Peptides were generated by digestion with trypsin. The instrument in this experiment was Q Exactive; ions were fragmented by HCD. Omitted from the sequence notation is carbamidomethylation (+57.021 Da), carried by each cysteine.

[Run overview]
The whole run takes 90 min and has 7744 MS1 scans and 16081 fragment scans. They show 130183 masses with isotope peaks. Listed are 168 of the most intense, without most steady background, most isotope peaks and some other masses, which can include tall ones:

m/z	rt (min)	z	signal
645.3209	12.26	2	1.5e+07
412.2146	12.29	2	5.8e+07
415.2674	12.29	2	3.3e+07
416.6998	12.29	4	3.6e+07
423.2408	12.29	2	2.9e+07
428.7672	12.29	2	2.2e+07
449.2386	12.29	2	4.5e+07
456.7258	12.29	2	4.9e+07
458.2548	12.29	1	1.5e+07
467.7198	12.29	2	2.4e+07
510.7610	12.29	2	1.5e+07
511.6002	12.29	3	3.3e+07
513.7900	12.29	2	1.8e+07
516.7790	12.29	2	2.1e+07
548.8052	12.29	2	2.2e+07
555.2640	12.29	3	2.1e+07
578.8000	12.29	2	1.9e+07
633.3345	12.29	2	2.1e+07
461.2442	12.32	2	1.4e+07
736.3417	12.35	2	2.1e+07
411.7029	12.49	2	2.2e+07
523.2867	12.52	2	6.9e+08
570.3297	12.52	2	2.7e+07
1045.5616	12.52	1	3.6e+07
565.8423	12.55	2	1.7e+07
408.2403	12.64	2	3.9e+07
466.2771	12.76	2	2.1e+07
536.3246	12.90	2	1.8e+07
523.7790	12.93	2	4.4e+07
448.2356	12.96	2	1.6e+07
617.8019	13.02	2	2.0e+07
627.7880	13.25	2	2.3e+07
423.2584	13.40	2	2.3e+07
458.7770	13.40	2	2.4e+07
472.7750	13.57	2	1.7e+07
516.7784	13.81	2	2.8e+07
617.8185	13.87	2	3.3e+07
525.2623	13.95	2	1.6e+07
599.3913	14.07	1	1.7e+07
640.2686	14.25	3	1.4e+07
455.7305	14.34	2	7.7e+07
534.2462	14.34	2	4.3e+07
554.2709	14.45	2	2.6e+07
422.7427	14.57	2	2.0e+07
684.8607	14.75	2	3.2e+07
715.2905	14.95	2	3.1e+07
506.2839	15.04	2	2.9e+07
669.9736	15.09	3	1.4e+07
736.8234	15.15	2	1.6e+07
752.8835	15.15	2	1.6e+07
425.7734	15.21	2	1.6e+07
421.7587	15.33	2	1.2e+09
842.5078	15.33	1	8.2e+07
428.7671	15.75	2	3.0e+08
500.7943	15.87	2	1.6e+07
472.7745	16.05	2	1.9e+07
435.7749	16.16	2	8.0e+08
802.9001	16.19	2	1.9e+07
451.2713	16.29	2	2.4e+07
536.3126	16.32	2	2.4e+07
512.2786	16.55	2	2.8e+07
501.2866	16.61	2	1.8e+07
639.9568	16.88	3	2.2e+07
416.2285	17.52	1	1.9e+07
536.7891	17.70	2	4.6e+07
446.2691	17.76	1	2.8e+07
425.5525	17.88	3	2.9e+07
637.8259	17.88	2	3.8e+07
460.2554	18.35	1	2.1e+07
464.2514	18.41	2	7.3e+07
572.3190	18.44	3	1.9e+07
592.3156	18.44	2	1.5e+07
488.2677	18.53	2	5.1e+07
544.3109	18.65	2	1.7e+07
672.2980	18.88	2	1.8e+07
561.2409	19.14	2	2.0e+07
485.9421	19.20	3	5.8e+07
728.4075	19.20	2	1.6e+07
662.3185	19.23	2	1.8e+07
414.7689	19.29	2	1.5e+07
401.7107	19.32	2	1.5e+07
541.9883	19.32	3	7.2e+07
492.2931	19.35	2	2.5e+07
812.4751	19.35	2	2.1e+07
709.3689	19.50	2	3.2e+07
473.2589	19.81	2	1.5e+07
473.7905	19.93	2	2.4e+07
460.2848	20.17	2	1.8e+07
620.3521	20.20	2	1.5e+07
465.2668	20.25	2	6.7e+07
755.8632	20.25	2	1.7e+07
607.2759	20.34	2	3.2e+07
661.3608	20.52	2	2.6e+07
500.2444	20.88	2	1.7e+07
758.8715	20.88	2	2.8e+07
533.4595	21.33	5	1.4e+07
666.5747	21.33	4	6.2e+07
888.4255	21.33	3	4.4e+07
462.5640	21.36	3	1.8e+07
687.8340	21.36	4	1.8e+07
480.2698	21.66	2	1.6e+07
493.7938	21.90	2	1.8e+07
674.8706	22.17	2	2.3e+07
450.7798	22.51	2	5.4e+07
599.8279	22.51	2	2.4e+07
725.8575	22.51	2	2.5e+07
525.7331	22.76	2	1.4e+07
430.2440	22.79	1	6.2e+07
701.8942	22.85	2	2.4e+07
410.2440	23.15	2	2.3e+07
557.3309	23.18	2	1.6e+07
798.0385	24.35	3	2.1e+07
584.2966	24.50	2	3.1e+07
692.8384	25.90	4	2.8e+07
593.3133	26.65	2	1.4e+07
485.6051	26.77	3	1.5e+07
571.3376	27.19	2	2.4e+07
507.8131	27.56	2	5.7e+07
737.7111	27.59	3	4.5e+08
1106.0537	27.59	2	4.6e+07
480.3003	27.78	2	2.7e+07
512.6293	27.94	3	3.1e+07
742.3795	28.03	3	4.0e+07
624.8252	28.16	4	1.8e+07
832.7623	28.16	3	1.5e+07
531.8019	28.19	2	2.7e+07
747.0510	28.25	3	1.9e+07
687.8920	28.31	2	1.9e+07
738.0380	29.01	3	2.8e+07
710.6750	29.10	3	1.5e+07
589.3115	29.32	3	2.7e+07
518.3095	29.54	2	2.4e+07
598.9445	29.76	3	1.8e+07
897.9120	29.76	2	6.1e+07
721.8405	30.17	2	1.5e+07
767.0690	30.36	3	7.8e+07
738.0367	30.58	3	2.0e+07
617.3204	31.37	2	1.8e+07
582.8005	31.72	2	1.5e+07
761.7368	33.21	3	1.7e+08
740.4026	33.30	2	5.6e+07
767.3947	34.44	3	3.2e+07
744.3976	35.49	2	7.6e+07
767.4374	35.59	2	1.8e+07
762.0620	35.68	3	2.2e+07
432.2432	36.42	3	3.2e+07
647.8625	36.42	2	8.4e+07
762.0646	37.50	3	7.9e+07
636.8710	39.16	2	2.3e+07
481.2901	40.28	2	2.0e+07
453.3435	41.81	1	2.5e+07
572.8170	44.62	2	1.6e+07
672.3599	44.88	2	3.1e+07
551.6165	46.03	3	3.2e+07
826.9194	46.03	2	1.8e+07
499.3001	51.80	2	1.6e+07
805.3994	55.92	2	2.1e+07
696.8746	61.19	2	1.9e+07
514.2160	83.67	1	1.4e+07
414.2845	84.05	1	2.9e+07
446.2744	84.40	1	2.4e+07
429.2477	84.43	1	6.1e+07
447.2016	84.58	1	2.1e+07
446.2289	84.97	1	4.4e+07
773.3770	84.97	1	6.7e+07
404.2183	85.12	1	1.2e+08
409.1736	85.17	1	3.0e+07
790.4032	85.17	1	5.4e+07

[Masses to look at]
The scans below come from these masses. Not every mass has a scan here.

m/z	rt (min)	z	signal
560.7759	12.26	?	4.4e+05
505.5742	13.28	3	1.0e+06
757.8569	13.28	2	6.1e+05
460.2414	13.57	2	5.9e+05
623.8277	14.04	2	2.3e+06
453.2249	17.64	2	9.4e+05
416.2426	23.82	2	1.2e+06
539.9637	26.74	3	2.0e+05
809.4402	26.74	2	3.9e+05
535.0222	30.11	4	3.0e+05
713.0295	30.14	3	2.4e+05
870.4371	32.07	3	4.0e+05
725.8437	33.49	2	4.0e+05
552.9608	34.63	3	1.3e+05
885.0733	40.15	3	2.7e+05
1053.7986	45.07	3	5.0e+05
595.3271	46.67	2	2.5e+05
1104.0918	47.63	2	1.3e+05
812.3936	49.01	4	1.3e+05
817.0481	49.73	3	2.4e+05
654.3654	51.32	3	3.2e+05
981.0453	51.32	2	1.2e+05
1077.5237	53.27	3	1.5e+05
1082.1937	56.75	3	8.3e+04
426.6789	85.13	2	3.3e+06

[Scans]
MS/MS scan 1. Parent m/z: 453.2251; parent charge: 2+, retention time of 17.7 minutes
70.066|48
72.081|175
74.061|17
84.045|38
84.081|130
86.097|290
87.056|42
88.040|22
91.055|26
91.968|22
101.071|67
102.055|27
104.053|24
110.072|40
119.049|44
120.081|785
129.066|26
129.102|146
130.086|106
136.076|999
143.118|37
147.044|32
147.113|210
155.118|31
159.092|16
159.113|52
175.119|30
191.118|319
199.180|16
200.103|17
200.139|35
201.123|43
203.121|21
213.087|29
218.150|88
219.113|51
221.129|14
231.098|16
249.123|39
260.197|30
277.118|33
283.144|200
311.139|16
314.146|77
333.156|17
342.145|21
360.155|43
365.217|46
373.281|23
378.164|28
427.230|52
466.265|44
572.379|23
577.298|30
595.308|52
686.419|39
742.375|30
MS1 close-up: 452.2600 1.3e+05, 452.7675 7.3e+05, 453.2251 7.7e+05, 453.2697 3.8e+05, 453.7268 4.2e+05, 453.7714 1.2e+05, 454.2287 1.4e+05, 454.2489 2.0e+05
Peak assignments: y1 +K = 147.11, y2 +A = 218.15, y3 +F = 365.22, y4 +T = 466.27, y5 +E = 595.31, y6 +F = 742.38, b2 +YF = 311.14, y1-H2O = 129.10, y1-NH3 = 130.09, y2-H2O = 200.14, y2-NH3 = 201.12, y5-H2O = 577.30, a2 = 283.14, internal FA-CO = 191.12, internal ET-H2O = 213.09, internal FA = 219.11, internal TF-CO = 221.13, internal ET = 231.10, internal TF = 249.12, internal FE = 277.12, internal FET-H2O = 360.16, internal FET = 378.16, T immonium = 74.06, E-H2O immonium = 84.05, K-NH3 immonium = 84.08, E immonium = 102.06, F immonium = 120.08, Y immonium = 136.08
Top hit: YFETFAK - 99%

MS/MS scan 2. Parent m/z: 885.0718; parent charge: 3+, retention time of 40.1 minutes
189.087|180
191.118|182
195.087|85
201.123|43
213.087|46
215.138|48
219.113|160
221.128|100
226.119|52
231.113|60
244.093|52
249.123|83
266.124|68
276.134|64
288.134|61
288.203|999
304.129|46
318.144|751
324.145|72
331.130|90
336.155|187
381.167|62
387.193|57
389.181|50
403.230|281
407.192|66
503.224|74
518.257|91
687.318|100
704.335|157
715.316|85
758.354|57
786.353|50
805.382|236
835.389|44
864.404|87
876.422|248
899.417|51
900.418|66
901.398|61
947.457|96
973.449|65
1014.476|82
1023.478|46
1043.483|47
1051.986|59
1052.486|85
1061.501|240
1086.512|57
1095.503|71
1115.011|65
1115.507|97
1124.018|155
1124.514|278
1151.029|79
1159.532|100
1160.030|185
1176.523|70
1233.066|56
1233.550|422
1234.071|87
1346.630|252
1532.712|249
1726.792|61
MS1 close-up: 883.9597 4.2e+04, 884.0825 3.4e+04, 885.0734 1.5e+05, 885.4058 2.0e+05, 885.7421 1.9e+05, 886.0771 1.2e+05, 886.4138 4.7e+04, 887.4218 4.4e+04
Peak assignments: y2 +LR = 288.20, y3 +D = 403.23, y4 +D = 518.26, y5 +W = 704.34, y6 +T = 805.38, y7 +A = 876.42, y8 +A = 947.46, y9 +N = 1061.50, y10 +D = 1176.52, y11 +G = 1233.55, y12 +L = 1346.63, y13 +W = 1532.71, y14++ +H = 835.39, y15 +G = 1726.79, y16++ +A = 899.42, y18++ +TF = 1023.48, y19++ +G = 1051.99, y20++ +S = 1095.50, y21++ +G = 1124.02, y22++ +A = 1159.53, y23++ +F = 1233.07, b2 +ST = 189.09, b3 +F = 336.16, b4 +A = 407.19, y9-H2O = 1043.48, y18-H2O++ = 1014.48, y21-H2O++ = 1115.01, y21-NH3++ = 1115.51, y22-NH3++ = 1151.03, b3-H2O = 318.14, b4-H2O = 389.18, internal FA-CO = 191.12, internal GH = 195.09, internal FA = 219.11, internal TF-CO = 221.13, internal TF-H2O = 231.11, internal TF = 249.12, internal AGH = 266.12, internal FAG = 276.13, internal TW = 288.13, internal HW = 324.15, internal GHW = 381.17, y19++ M+1 = 1052.49, y21++ M+1 = 1124.51, y22++ M+1 = 1160.03
Top hit: STFAGSGTFAGHWLGDNAATWDDLR - 99%

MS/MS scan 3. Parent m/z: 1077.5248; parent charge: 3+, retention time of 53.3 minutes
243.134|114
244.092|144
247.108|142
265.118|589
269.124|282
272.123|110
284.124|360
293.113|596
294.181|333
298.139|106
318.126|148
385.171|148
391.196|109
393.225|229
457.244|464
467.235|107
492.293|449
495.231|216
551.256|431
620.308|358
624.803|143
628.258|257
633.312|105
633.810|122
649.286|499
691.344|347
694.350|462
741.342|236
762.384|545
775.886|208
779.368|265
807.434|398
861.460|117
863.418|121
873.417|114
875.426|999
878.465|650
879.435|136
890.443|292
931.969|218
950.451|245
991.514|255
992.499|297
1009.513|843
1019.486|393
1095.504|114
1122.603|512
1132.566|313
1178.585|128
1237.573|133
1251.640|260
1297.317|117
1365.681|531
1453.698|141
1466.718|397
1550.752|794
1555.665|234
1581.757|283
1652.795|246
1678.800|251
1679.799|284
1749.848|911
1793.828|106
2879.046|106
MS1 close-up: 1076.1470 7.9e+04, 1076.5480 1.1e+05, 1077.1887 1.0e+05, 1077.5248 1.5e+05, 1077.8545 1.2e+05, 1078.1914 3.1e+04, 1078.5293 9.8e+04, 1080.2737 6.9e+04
Peak assignments: y2 +FK = 294.18, y3 +Y = 457.24, y4 +Y = 620.31, y5 +A = 691.34, y7 +QA = 890.44, y8 +E = 1019.49, y9 +L = 1132.57, y12 +SSF = 1453.70, y13 +P = 1550.75, y13++ = 775.89, y14 +E = 1679.80, y15 +N = 1793.83, b4 = 495.23, b7 +PAV = 762.38, b8 +V = 861.46, b9 +M = 992.50, b10 +W = 1178.59, b11++ +S = 633.31, b15 = 1678.80, y7-NH3 = 873.42, b16-H2O++ = 879.44, a4 = 467.24, internal PSS = 272.12, b11++ M+1 = 633.81
Top hit: DKNHPAVVMWSVANEPSSFLEQAAYYFK isolated at M+2 - 99%

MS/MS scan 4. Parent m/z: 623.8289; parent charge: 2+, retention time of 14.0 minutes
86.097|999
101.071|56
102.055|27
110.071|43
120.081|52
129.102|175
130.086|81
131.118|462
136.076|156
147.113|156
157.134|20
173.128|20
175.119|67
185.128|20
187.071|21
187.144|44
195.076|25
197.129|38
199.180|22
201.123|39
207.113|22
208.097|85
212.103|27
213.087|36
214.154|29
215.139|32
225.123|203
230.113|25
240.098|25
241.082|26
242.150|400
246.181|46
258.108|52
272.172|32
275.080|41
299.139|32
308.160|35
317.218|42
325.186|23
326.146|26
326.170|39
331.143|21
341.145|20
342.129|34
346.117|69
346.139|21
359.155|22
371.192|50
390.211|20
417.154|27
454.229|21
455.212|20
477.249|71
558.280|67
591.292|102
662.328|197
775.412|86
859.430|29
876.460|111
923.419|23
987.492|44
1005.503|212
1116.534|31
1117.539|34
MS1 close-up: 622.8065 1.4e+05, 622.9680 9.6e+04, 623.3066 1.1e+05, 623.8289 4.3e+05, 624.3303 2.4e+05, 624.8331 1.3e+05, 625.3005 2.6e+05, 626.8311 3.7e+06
Peak assignments: y1 +K = 147.11, y2 +V = 246.18, y3 +A = 317.22, y4 +C = 477.25, y5 +N = 591.29, y6 +A = 662.33, y7 +L = 775.41, y8 +T = 876.46, y9 +E = 1005.50, b2 +LQ = 242.15, b3 +E = 371.19, y1-H2O = 129.10, y1-NH3 = 130.09, y8-NH3 = 859.43, y9-H2O = 987.49, y10-NH3 = 1116.53, y10-H2O++ = 558.28, b2-NH3 = 225.12, b4-H2O = 454.23, b4-NH3 = 455.21, a2 = 214.15, internal LA-CO = 157.13, internal LA = 185.13, internal TL-CO = 187.14, internal TL-H2O = 197.13, internal TL = 215.14, internal QE-CO = 230.11, internal QE-H2O = 240.10, internal QE = 258.11, internal NC = 275.08, internal CAV = 331.14, internal QET-H2O = 341.15, internal ANC = 346.12, internal QET = 359.16, internal ANCA = 417.15, L/I immonium = 86.10, Q immonium = 101.07, E immonium = 102.06, y10-NH3 M+1 = 1117.54
Top hit: LQETLANCAVK - 99%

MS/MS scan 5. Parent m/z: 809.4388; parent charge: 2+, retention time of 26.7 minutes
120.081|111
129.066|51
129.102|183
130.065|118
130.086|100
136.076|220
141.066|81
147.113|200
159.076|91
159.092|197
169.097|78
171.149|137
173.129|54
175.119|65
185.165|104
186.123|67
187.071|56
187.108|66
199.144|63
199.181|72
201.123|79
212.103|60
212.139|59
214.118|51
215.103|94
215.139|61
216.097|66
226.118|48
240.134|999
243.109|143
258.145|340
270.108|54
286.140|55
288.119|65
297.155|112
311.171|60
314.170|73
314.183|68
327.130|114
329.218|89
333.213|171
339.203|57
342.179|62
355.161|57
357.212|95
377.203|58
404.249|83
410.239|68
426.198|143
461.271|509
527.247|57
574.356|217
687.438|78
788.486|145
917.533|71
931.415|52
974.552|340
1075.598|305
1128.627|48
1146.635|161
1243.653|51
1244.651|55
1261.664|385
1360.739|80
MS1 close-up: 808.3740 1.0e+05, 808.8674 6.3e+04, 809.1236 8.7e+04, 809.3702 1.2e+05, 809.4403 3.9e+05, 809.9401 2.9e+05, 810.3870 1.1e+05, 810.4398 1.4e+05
Peak assignments: y1 +K = 147.11, y3 +SV = 333.21, y4 +A = 404.25, y5 +G = 461.27, y6 +I = 574.36, y7 +L = 687.44, y8 +T = 788.49, y9 +E = 917.53, y10 +G = 974.55, y11 +T = 1075.60, y12 +A = 1146.64, y13 +D = 1261.66, y14 +V = 1360.74, b2 +GT = 159.08, b3 +V = 258.15, b4 +V = 357.21, y1-H2O = 129.10, y1-NH3 = 130.09, y12-H2O = 1128.63, y13-H2O = 1243.65, b2-H2O = 141.07, b3-H2O = 240.13, b4-H2O = 339.20, a4 = 329.22, internal GA = 129.07, internal SV-H2O = 169.10, internal VV-CO = 171.15, internal TV-CO = 173.13, internal DA = 187.07, internal SV = 187.11, internal VV = 199.14, internal TV = 201.12, internal VD = 215.10, internal TL = 215.14, internal GAS = 216.10, internal DAT-H2O = 270.11, internal VDA = 286.14, internal DAT = 288.12, internal VVD = 314.17, y13-H2O M+1 = 1244.65
Top hit: GTVVDATGETLIGASVK - 99%

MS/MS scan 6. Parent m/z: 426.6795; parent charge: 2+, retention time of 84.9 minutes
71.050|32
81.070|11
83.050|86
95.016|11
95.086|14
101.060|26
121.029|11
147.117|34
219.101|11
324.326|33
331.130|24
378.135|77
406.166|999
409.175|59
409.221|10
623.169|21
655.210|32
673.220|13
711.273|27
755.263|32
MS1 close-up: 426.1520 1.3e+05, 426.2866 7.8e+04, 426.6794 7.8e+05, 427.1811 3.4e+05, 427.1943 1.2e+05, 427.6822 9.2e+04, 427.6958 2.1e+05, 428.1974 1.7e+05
Peak assignments: -
Top hit: none found

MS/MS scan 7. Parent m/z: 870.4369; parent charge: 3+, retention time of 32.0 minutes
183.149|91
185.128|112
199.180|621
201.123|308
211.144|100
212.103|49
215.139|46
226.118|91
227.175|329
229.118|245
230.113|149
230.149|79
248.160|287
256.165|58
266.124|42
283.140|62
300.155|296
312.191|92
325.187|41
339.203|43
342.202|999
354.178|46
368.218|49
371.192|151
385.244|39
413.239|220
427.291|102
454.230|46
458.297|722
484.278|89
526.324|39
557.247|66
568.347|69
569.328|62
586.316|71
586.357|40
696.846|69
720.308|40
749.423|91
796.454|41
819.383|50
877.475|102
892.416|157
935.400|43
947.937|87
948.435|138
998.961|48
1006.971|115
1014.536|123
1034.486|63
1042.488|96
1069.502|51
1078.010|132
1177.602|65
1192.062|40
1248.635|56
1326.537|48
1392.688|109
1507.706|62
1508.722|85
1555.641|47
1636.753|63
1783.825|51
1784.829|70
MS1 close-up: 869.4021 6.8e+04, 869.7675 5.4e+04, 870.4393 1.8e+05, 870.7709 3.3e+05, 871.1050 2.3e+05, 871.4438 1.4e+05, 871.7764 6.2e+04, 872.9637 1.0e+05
Peak assignments: y2 +TK = 248.16, y4 +PL = 458.30, y5 +Q = 586.36, y6 +Y = 749.42, y7 +Q = 877.48, y8 +H = 1014.54, y9 +Y = 1177.60, y10 +A = 1248.64, y12 +GS = 1392.69, y12++ = 696.85, y13 +D = 1507.71, y14 +E = 1636.75, y15 +F = 1783.83, y15++ = 892.42, y17++ +TQ = 1006.97, y18++ +A = 1042.49, y19++ +A = 1078.01, y21++ +DI = 1192.06, b2 +IL = 227.18, b3 +D = 342.20, b5 +IA = 526.32, y2-H2O = 230.15, y5-H2O = 568.35, y5-NH3 = 569.33, y16-NH3++ = 947.94, y19-NH3++ = 1069.50, a2 = 199.18, internal PL-CO = 183.15, internal IA = 185.13, internal LD-CO = 201.12, internal PL = 211.14, internal TQ-H2O = 212.10, internal LT = 215.14, internal QP = 226.12, internal LD = 229.12, internal TQ = 230.11, internal IAA = 256.17, internal HQ = 266.12, internal DIA = 300.16, internal PLT = 312.19, internal QPL = 339.20, internal DIAA = 371.19, internal LDIA = 413.24, internal HQYQ = 557.25, y16-NH3++ M+1 = 948.44, y13 M+1 = 1508.72, y15 M+1 = 1784.83
Top hit: ILDIAATQFEDGSAYHQYQPLTK - 99%

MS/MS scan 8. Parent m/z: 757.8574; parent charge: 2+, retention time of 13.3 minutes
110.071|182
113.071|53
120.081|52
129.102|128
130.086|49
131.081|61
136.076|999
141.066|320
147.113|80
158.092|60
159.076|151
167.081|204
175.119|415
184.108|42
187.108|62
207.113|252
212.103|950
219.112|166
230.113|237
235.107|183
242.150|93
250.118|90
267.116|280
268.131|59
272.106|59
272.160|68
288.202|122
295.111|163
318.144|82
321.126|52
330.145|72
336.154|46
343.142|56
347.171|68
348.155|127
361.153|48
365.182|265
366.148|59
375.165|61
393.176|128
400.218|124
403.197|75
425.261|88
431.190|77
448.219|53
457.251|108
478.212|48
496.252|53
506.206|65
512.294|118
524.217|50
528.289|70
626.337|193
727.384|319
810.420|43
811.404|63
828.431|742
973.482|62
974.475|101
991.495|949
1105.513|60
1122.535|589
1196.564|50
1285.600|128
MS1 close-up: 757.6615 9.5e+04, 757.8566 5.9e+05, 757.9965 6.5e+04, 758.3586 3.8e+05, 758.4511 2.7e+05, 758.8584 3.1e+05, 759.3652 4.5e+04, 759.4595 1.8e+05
Peak assignments: y1 +R = 175.12, y2 +L = 288.20, y3 +H = 425.26, y4 +S = 512.29, y5 +N = 626.34, y6 +T = 727.38, y7 +T = 828.43, y8 +Y = 991.50, y8++ = 496.25, y9 +M = 1122.54, y10 +Y = 1285.60, b2 +GT = 159.08, b3 +A = 230.11, b4 +Y = 393.18, b5 +M = 524.22, y1-NH3 = 158.09, y7-H2O = 810.42, y7-NH3 = 811.40, y8-H2O = 973.48, y8-NH3 = 974.48, y9-NH3 = 1105.51, b2-H2O = 141.07, b3-H2O = 212.10, b4-H2O = 375.17, b5-H2O = 506.21, a2 = 131.08, a4 = 365.18, internal AY-CO = 207.11, internal AY = 235.11, internal YM-CO = 267.12, internal YM = 295.11, internal TAY-H2O = 318.14, internal TAY = 336.15, internal AYM = 366.15, H immonium = 110.07, Y immonium = 136.08
Top hit: GTAYMYTTNSHLR - 99%

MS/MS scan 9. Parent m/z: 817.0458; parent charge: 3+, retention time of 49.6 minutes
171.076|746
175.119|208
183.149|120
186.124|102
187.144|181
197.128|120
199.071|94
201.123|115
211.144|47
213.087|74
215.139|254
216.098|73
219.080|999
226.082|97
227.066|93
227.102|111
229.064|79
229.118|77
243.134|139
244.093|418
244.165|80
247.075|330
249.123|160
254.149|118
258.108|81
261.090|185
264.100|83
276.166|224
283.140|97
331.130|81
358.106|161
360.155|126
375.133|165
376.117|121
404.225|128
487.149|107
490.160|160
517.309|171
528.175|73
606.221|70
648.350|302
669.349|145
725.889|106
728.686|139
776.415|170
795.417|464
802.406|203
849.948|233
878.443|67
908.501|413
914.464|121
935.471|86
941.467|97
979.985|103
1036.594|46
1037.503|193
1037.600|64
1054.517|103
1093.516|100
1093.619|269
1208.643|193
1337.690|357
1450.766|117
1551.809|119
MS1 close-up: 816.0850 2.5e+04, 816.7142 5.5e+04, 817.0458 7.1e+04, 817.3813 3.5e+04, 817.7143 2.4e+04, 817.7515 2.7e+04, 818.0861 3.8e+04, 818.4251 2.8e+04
Peak assignments: y1 +R = 175.12, y2 +T = 276.17, y3 +Q = 404.23, y4 +L = 517.31, y5 +M = 648.35, y6 +F = 795.42, y7 +L = 908.50, y8 +K = 1036.59, y9 +G = 1093.62, y10 +D = 1208.64, y11 +E = 1337.69, y11++ = 669.35, y12 +I = 1450.77, y12++ = 725.89, y13 +T = 1551.81, y13++ = 776.42, y14++ +F = 849.95, y15++ +E = 914.46, y16++ +M = 979.99, y17++ +D = 1037.50, b2 +DM = 247.08, b3 +Q = 375.13, b4 +D = 490.16, b2-H2O = 229.06, b3-NH3 = 358.11, a2 = 219.08, internal GK = 186.12, internal TI-CO = 187.14, internal TI-H2O = 197.13, internal TI = 215.14, internal QD-CO = 216.10, internal IE = 243.13, internal QD = 244.09, internal FT = 249.12, internal ME = 261.09, internal DME = 376.12, y8 M+1 = 1037.60
Top hit: DMQDMEFTIEDGKLFMLQTR isolated at M+1 - 98%

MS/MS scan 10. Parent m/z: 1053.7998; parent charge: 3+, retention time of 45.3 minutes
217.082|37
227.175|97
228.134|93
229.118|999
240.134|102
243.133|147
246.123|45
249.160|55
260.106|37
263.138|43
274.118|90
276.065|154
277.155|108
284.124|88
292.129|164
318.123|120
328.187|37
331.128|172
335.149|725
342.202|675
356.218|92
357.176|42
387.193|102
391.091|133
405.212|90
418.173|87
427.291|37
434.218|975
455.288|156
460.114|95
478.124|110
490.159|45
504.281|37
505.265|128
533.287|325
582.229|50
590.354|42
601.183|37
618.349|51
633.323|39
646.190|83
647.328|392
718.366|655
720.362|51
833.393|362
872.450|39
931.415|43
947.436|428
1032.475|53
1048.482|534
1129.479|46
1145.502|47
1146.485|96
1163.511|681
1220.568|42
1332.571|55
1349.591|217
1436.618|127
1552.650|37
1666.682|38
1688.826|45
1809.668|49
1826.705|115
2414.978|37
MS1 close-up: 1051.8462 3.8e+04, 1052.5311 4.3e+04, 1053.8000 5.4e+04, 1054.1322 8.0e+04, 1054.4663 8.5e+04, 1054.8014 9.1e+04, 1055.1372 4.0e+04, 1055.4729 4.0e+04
Peak assignments: y2 +CR = 335.15, y3 +V = 434.22, y4 +V = 533.29, y5 +N = 647.33, y6 +A = 718.37, y7 +D = 833.39, y8 +N = 947.44, y9 +T = 1048.48, y10 +D = 1163.51, y11 +W = 1349.59, y12 +S = 1436.62, y14 +DD = 1666.68, y15 +C = 1826.71, b2 +VE = 229.12, b3 +I = 342.20, b4 +L = 455.29, b5 +Y = 618.35, y2-NH3 = 318.12, y10-H2O = 1145.50, y10-NH3 = 1146.49, y11-NH3 = 1332.57, y15-NH3 = 1809.67, b8-H2O = 872.45, a4 = 427.29, a5 = 590.35, internal DT = 217.08, internal IL = 227.18, internal EI = 243.13, internal SW-CO = 246.12, internal LY-CO = 249.16, internal VC = 260.11, internal SW = 274.12, internal CD = 276.07, internal LY = 277.16, internal YQ = 292.13, internal EIL = 356.22, internal CDD = 391.09, internal LYQ = 405.21, internal GTVC = 418.17, internal CDDS = 478.12, internal VCDD = 490.16
Top hit: VEILYQGSWGTVCDDSWDTNDANVVCR - 99%

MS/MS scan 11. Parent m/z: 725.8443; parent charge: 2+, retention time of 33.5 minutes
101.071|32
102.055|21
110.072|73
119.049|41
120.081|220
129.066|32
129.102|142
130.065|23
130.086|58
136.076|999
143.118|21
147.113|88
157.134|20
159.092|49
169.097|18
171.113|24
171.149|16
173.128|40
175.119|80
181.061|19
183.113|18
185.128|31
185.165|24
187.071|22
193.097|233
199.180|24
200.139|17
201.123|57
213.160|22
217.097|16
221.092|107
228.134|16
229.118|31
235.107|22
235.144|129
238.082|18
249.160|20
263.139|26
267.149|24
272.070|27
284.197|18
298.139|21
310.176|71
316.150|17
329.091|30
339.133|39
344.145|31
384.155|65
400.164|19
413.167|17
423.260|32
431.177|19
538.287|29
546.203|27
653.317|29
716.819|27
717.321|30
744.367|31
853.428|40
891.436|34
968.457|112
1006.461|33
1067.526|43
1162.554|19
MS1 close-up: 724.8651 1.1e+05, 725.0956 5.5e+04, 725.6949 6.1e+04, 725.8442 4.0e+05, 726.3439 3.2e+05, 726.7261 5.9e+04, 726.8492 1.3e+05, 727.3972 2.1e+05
Peak assignments: y1 +K = 147.11, y2 +Y = 310.18, y3 +L = 423.26, y4 +D = 538.29, y5 +D = 653.32, y7 +SL = 853.43, y8 +D = 968.46, y9 +V = 1067.53, b2 +GY = 221.09, b3 +Y = 384.16, y1-H2O = 129.10, y1-NH3 = 130.09, a2 = 193.10, precursor-NH3++ = 717.32, internal SL-CO = 173.13, internal SL-H2O = 183.11, internal SL = 201.12, internal LD = 229.12, internal YV-CO = 235.14, internal YV = 263.14, internal DSL-H2O = 298.14, internal DSL = 316.15, internal LDD = 344.15, internal DSLD = 431.18, Y immonium = 136.08
Top hit: GYYVDSLDDLYK - 99%

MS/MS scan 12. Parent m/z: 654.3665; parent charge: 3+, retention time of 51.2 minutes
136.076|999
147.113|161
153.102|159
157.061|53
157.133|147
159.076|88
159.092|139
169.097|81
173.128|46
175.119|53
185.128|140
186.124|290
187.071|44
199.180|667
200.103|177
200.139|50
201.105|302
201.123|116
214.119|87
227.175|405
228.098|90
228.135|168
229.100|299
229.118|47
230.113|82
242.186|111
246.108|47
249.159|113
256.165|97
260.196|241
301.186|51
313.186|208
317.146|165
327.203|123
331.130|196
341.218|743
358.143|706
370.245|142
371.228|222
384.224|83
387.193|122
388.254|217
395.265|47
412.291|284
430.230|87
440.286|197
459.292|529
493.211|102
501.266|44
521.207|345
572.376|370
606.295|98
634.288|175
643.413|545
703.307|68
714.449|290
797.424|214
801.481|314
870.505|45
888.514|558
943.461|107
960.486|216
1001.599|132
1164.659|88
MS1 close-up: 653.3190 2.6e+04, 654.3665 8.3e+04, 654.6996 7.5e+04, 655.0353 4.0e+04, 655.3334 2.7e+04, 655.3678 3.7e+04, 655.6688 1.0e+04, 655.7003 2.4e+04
Peak assignments: y1 +K = 147.11, y2 +L = 260.20, y3 +Q = 388.25, y4 +A = 459.29, y5 +I = 572.38, y6 +A = 643.41, y7 +A = 714.45, y8 +S = 801.48, y9 +S = 888.51, y10 +L = 1001.60, y11 +Y = 1164.66, b2 +LL = 227.18, b3 +N = 341.22, b4 +V = 440.29, b7 +PME = 797.42, b8 +Y = 960.49, y2-H2O = 242.19, y3-H2O = 370.25, y3-NH3 = 371.23, y9-H2O = 870.51, b8-NH3 = 943.46, a2 = 199.18, a4 = 412.29, internal AI-CO = 157.13, internal SA = 159.08, internal LS-CO = 173.13, internal AI = 185.13, internal NV-CO = 186.12, internal AQ = 200.10, internal LN-CO = 200.14, internal PM-CO = 201.11, internal LS = 201.12, internal NV = 214.12, internal SSA-H2O = 228.10, internal LN = 228.14, internal PM = 229.10, internal SAA = 230.11, internal SSA = 246.11, internal AAI = 256.17, internal IAQ = 313.19, internal SSAA = 317.15, internal LNV = 327.20, internal PME = 358.14, internal AIAQ = 384.22, internal PMEY = 521.21, internal PMEYL = 634.29, Y immonium = 136.08
Top hit: LLNVPMEYLSSAAIAQLK - 99%

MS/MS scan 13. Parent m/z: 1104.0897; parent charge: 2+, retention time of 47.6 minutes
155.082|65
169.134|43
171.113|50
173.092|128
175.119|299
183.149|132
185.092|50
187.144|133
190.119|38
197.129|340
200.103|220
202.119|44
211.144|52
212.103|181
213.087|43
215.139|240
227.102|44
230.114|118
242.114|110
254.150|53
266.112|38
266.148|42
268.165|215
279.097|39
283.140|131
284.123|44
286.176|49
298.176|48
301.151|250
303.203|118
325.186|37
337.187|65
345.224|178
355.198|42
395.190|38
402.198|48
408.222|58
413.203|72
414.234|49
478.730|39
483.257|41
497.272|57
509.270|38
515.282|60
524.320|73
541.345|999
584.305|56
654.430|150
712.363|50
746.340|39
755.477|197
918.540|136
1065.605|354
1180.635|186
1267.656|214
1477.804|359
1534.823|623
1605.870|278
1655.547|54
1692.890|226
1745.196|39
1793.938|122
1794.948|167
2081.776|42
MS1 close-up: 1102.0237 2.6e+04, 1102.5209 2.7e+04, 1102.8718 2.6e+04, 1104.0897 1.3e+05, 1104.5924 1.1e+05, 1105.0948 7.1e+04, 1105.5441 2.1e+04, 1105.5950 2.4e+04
Peak assignments: y1 +R = 175.12, y3 +GI = 345.22, y5 +PV = 541.35, y6 +L = 654.43, y7 +T = 755.48, y8 +Y = 918.54, y9 +F = 1065.61, y10 +D = 1180.64, y11 +S = 1267.66, y13 +PL = 1477.80, y14 +G = 1534.82, y15 +A = 1605.87, y16 +S = 1692.89, y17 +T = 1793.94, b2 +LT = 215.14, b3 +A = 286.18, b4 +Q = 414.23, b5 +T = 515.28, y5-NH3 = 524.32, b2-H2O = 197.13, b3-H2O = 268.17, b5-H2O = 497.27, b6-H2O = 584.31, b8-H2O = 712.36, a2 = 187.14, internal GP = 155.08, internal GI = 171.11, internal TA = 173.09, internal PL-CO = 183.15, internal AQ = 200.10, internal QT-CO = 202.12, internal PL = 211.14, internal QT-H2O = 212.10, internal QT = 230.11, internal PVG = 254.15, internal TAQ-H2O = 283.14, internal PLS = 298.18, internal TAQ = 301.15, internal GPLS = 355.20, internal TAQT = 402.20, internal PLSD = 413.20, y17 M+1 = 1794.95
Top hit: LTAQTSAGPLSDFYTLPVGIR - 99%

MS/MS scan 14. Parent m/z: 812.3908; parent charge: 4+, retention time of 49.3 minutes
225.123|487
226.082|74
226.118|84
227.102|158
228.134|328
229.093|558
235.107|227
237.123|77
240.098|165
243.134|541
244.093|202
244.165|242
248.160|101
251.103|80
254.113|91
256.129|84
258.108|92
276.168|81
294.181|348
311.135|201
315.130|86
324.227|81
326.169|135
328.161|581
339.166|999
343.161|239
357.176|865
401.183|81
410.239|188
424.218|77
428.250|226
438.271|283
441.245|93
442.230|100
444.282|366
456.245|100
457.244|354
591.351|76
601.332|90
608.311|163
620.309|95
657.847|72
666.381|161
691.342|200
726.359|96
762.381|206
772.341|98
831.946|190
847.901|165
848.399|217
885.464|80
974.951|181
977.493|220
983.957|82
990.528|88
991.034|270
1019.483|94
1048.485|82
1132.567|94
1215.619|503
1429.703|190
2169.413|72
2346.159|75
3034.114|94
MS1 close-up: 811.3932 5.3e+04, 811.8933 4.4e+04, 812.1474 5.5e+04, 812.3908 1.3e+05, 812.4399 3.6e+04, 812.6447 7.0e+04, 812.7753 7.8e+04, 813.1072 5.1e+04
Peak assignments: y2 +FK = 294.18, y3 +Y = 457.24, y4 +Y = 620.31, y5 +A = 691.34, y8 +EQA = 1019.48, y9 +L = 1132.57, b13++ = 726.36, b15++ +N[+0.9840]E = 848.40, b18++ +PSS = 983.96, y2-H2O = 276.17, b2-H2O = 226.12, b2-NH3 = 227.10, b18-H2O++ = 974.95, b19-H2O++ = 1048.49
Top hit: DKNHPAVVM[+15.9949]WSVAN[+0.9840]EPSSFLEQAAYYFK isolated at M+1 - 60%; or DKNHPAVVM[+15.9949]WSVANEPSSFLEQAAYYFK isolated at M+2 - 30%
Either deamidation, or the instrument picked a heavier isotope.

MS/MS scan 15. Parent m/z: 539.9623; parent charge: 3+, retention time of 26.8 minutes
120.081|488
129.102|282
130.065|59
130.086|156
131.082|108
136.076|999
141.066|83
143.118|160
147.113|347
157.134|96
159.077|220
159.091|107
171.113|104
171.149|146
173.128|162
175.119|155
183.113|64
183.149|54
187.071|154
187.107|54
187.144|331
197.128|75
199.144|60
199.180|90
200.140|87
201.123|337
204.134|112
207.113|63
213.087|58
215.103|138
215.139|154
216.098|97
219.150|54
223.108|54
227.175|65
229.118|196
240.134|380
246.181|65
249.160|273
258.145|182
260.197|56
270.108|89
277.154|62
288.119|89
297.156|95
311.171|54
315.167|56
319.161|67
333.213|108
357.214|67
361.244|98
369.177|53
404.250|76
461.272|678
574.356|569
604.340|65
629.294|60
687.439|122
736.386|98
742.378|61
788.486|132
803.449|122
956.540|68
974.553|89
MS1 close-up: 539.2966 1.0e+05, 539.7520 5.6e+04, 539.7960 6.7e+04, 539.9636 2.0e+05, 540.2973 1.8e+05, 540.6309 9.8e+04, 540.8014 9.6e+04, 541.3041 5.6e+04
Same neutral mass as scan 5, in a different charge state and at about the same time. Recurring here: scan 5's y1, y3, y4, y5, y6, y7, y8 and y10.
Peak assignments: y1 +K = 147.11, y2 +V = 246.18, y3 +S = 333.21, y4 +A = 404.25, y5 +G = 461.27, y6 +I = 574.36, y7 +L = 687.44, y8 +T = 788.49, y10 +GE = 974.55, b2 +GT = 159.08, b3 +V = 258.15, b4 +V = 357.21, y1-H2O = 129.10, y1-NH3 = 130.09, y10-H2O = 956.54, b2-H2O = 141.07, b3-H2O = 240.13, a2 = 131.08, internal GAS = 216.10, internal DAT-H2O = 270.11, internal DAT = 288.12, internal GASV = 315.17
Top hit: GTVVDATGETLIGASVK - 99%

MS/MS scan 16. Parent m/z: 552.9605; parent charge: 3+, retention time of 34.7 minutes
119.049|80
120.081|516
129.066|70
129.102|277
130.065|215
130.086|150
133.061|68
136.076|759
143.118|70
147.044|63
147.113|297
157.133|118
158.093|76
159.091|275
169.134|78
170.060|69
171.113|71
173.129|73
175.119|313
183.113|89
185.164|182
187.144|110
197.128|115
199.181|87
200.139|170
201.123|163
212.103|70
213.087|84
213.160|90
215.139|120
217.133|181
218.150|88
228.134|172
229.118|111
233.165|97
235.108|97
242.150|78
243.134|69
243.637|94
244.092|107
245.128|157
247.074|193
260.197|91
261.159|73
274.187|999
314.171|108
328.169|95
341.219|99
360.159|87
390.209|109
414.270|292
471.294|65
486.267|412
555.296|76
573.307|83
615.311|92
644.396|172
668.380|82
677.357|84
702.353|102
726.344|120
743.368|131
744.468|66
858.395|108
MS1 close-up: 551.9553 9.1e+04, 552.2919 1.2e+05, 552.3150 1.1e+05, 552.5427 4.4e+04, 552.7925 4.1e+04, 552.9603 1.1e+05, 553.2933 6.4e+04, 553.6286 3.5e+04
Peak assignments: y1 +R = 175.12, y2 +V = 274.19, y4 +PD = 486.27, y4++ = 243.64, y5 +E = 615.31, y6 +Q = 743.37, y7 +D = 858.40, b2 +QV = 228.13, b3 +I = 341.22, b5 +MT = 573.31, y1-NH3 = 158.09, y6-NH3 = 726.34, b5-H2O = 555.30, b6-H2O = 668.38, a2 = 200.14
Top hit: QVIMTILDQEPDVR - 99%

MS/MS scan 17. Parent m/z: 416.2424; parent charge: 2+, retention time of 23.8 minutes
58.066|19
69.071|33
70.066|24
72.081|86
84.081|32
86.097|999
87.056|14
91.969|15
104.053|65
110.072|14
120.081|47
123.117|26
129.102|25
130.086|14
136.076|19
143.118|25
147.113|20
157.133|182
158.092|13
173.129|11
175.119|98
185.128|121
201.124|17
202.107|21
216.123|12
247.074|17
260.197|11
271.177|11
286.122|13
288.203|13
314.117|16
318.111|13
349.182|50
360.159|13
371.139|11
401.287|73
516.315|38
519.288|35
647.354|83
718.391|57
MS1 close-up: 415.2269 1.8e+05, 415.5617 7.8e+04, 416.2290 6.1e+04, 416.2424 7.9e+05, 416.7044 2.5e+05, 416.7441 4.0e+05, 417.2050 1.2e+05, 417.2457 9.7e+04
Peak assignments: y1 +R = 175.12, y2 +L = 288.20, y3 +L = 401.29, y4 +D = 516.32, y5 +M = 647.35, y6 +A = 718.39, b2 +IA = 185.13, y1-NH3 = 158.09, y2-NH3 = 271.18, a2 = 157.13, internal MD = 247.07, internal AMD = 318.11, internal MDL = 360.16, L/I immonium = 86.10, M immonium = 104.05
Top hit: IAMDLLR - 99%

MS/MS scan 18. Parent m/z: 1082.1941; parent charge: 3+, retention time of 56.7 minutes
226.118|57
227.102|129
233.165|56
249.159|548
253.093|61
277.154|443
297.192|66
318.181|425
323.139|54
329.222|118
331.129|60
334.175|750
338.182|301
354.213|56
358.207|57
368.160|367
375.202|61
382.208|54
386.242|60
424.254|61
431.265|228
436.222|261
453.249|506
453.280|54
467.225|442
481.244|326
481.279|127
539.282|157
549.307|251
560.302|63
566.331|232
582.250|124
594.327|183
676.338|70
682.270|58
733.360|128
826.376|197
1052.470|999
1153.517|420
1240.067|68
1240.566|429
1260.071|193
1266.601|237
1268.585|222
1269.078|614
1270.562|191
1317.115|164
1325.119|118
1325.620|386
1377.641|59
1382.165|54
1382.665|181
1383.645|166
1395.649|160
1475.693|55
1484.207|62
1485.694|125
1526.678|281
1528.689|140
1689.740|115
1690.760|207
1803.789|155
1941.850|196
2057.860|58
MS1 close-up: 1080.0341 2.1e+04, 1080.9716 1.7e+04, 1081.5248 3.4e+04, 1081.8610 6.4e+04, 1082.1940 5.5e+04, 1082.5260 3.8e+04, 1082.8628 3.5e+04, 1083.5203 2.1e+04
Peak assignments: y2 +YR = 338.18, y3 +E = 467.23, y4 +D = 582.25, y6 +LM = 826.38, y8 +PE = 1052.47, y9 +T = 1153.52, y10 +I = 1266.60, y11 +E = 1395.65, y12 +M = 1526.68, y13 +Y = 1689.74, y14 +N = 1803.79, y21++ = 1240.07, y22++ +G = 1268.59, y23++ +L = 1325.12, b2 +LY = 277.15, b3 +G = 334.18, b4 +F = 481.24, b5 +I = 594.33, y11-H2O = 1377.64, y22-NH3++ = 1260.07, a2 = 249.16, a4 = 453.25, a5 = 566.33, internal PE = 227.10, internal DH = 253.09, internal GFI = 318.18, internal YGF = 368.16, internal PGGLV = 424.25, internal GFIL = 431.27, internal PGGLVD = 539.28, y21++ M+1 = 1240.57, y22++ M+1 = 1269.08, y23++ M+1 = 1325.62
Top hit: LYGFILGPGGLVDHNYMEITPELMDEYR isolated at M+2 - 85%; or LYGFILGPGGLVDHN[+0.9840]YMEITPELMDEYR isolated at M+1 - 10%
Either deamidation, or the instrument picked a heavier isotope.

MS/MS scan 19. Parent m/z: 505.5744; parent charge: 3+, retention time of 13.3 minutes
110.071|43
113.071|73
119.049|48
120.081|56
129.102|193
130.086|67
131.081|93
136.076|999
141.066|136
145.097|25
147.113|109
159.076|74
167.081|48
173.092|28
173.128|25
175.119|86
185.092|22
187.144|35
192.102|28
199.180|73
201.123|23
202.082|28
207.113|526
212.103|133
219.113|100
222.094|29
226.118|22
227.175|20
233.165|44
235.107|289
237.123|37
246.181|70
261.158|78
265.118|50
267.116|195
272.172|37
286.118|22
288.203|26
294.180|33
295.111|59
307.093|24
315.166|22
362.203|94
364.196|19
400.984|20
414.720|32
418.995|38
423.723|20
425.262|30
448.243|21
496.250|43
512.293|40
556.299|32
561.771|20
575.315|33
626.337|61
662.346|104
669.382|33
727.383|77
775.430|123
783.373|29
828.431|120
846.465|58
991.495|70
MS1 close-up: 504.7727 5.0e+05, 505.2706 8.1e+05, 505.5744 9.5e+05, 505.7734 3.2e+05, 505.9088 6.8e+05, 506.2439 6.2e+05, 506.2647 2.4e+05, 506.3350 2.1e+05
The same neutral mass as scan 8, at another charge and at about the same time. Recurring here: that scan's y2, y3, y4, y5, y6, y7, y8 and y8++.
Peak assignments: y1 +R = 175.12, y2 +L = 288.20, y3 +H = 425.26, y4 +S = 512.29, y5 +N = 626.34, y6 +T = 727.38, y6++ = 364.20, y7 +T = 828.43, y7++ = 414.72, y8 +Y = 991.50, y8++ = 496.25, y9++ +M = 561.77, b2 +GT = 159.08, b2-H2O = 141.07, b3-H2O = 212.10, a2 = 131.08, internal TA-CO = 145.10, internal TA = 173.09, internal NS = 202.08, internal YT-CO = 237.12, internal YT = 265.12, internal YM-CO = 267.12, internal YM = 295.11, H immonium = 110.07, Y immonium = 136.08
Top hit: GTAYMYTTNSHLR - 99%
Further peaks fit a co-eluting peptide: YALSNVTNK/2 at m/z 505.27, with y1 = 147.11, b2 = 235.11, y2 = 261.16, y3 = 362.20, y5 = 575.32, y6 = 662.35, y7 = 775.43, y8 = 846.47

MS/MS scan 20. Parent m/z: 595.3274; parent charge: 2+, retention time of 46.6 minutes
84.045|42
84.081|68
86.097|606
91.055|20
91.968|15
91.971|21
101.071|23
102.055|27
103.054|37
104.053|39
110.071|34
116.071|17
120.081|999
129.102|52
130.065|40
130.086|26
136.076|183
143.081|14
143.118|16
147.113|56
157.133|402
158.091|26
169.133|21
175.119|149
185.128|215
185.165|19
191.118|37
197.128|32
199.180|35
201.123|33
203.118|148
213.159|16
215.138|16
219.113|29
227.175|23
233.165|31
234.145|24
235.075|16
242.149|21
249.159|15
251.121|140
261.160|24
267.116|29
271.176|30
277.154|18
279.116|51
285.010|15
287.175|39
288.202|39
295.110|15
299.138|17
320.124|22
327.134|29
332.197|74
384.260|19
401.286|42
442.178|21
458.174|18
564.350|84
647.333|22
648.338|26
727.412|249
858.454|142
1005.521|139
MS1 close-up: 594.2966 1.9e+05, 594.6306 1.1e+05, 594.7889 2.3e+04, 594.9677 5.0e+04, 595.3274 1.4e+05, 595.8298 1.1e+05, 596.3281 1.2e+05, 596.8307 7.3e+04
Peak assignments: y1 +R = 175.12, y2 +L = 288.20, y3 +L = 401.29, y4 +Y = 564.35, y5 +Y = 727.41, y6 +M = 858.45, y7 +F = 1005.52, b2 +AL = 185.13, b3 +F = 332.20, y1-NH3 = 158.09, y2-NH3 = 271.18, y3-NH3 = 384.26, a2 = 157.13, internal LL-CO = 199.18, internal LL = 227.18, internal LF-CO = 233.17, internal YL-CO = 249.16, internal FM-CO = 251.12, internal LF = 261.16, internal MY-CO = 267.12, internal YL = 277.15, internal FM = 279.12, internal MY = 295.11, internal YY-CO = 299.14, internal YY = 327.13, internal FMY = 442.18, internal MYY = 458.17, L/I immonium = 86.10, M immonium = 104.05, F immonium = 120.08, Y immonium = 136.08
Top hit: ALFMYYLLR - 50%; or AIFMYYLLR - 50%
These differ only by I and L, which have the same mass.

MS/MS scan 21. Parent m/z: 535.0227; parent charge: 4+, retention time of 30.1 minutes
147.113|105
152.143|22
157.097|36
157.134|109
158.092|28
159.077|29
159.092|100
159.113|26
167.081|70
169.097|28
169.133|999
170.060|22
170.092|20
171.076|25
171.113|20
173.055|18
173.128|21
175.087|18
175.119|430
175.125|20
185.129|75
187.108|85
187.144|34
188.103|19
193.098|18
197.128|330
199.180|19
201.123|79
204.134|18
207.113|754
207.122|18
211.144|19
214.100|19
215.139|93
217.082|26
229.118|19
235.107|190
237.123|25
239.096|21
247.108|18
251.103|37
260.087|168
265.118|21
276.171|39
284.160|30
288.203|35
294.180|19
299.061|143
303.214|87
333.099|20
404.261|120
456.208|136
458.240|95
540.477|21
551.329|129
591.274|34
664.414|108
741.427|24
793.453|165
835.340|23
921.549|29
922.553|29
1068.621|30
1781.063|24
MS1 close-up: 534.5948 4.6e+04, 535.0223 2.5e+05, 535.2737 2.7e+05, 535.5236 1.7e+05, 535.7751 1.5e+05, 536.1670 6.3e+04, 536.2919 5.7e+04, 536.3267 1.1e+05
Peak assignments: y1 +R = 175.12, y2 +K = 303.21, y3 +T = 404.26, y4 +F = 551.33, y4++ = 276.17, y5 +L = 664.41, y6 +E = 793.45, y7 +K = 921.55, y8 +F = 1068.62, b2 +AY = 235.11, y1-NH3 = 158.09, a2 = 207.11, internal SGD = 260.09, internal PVS = 284.16, internal PVSGD = 456.21, y7 M+1 = 922.55
Top hit: AYPVSGDYTDFKELFTKR - 99%

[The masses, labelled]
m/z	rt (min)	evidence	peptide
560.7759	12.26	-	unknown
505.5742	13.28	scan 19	GTAYMYTTNSHLR
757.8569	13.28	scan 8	GTAYMYTTNSHLR
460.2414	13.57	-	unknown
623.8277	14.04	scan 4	LQETLANCAVK
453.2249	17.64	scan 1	YFETFAK
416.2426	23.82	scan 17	IAMDLLR
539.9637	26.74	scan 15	GTVVDATGETLIGASVK
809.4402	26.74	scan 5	GTVVDATGETLIGASVK
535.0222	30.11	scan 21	AYPVSGDYTDFKELFTKR
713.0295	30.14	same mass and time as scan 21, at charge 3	AYPVSGDYTDFKELFTKR
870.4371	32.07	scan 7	ILDIAATQFEDGSAYHQYQPLTK
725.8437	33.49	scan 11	GYYVDSLDDLYK
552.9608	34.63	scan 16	QVIMTILDQEPDVR
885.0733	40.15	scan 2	STFAGSGTFAGHWLGDNAATWDDLR
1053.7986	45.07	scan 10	VEILYQGSWGTVCDDSWDTNDANVVCR
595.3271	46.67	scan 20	ALFMYYLLR (I or L uncertain)
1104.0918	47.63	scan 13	LTAQTSAGPLSDFYTLPVGIR
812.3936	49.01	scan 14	DKNHPAVVM[+15.9949]WSVAN[+0.9840]EPSSFLEQAAYYFK isolated at M+1 (uncertain)
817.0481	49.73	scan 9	DMQDMEFTIEDGKLFMLQTR isolated at M+1
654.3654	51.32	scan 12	LLNVPMEYLSSAAIAQLK
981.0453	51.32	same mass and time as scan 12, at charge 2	LLNVPMEYLSSAAIAQLK
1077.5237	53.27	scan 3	DKNHPAVVMWSVANEPSSFLEQAAYYFK isolated at M+2
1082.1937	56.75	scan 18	LYGFILGPGGLVDHNYMEITPELMDEYR isolated at M+2
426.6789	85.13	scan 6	unknown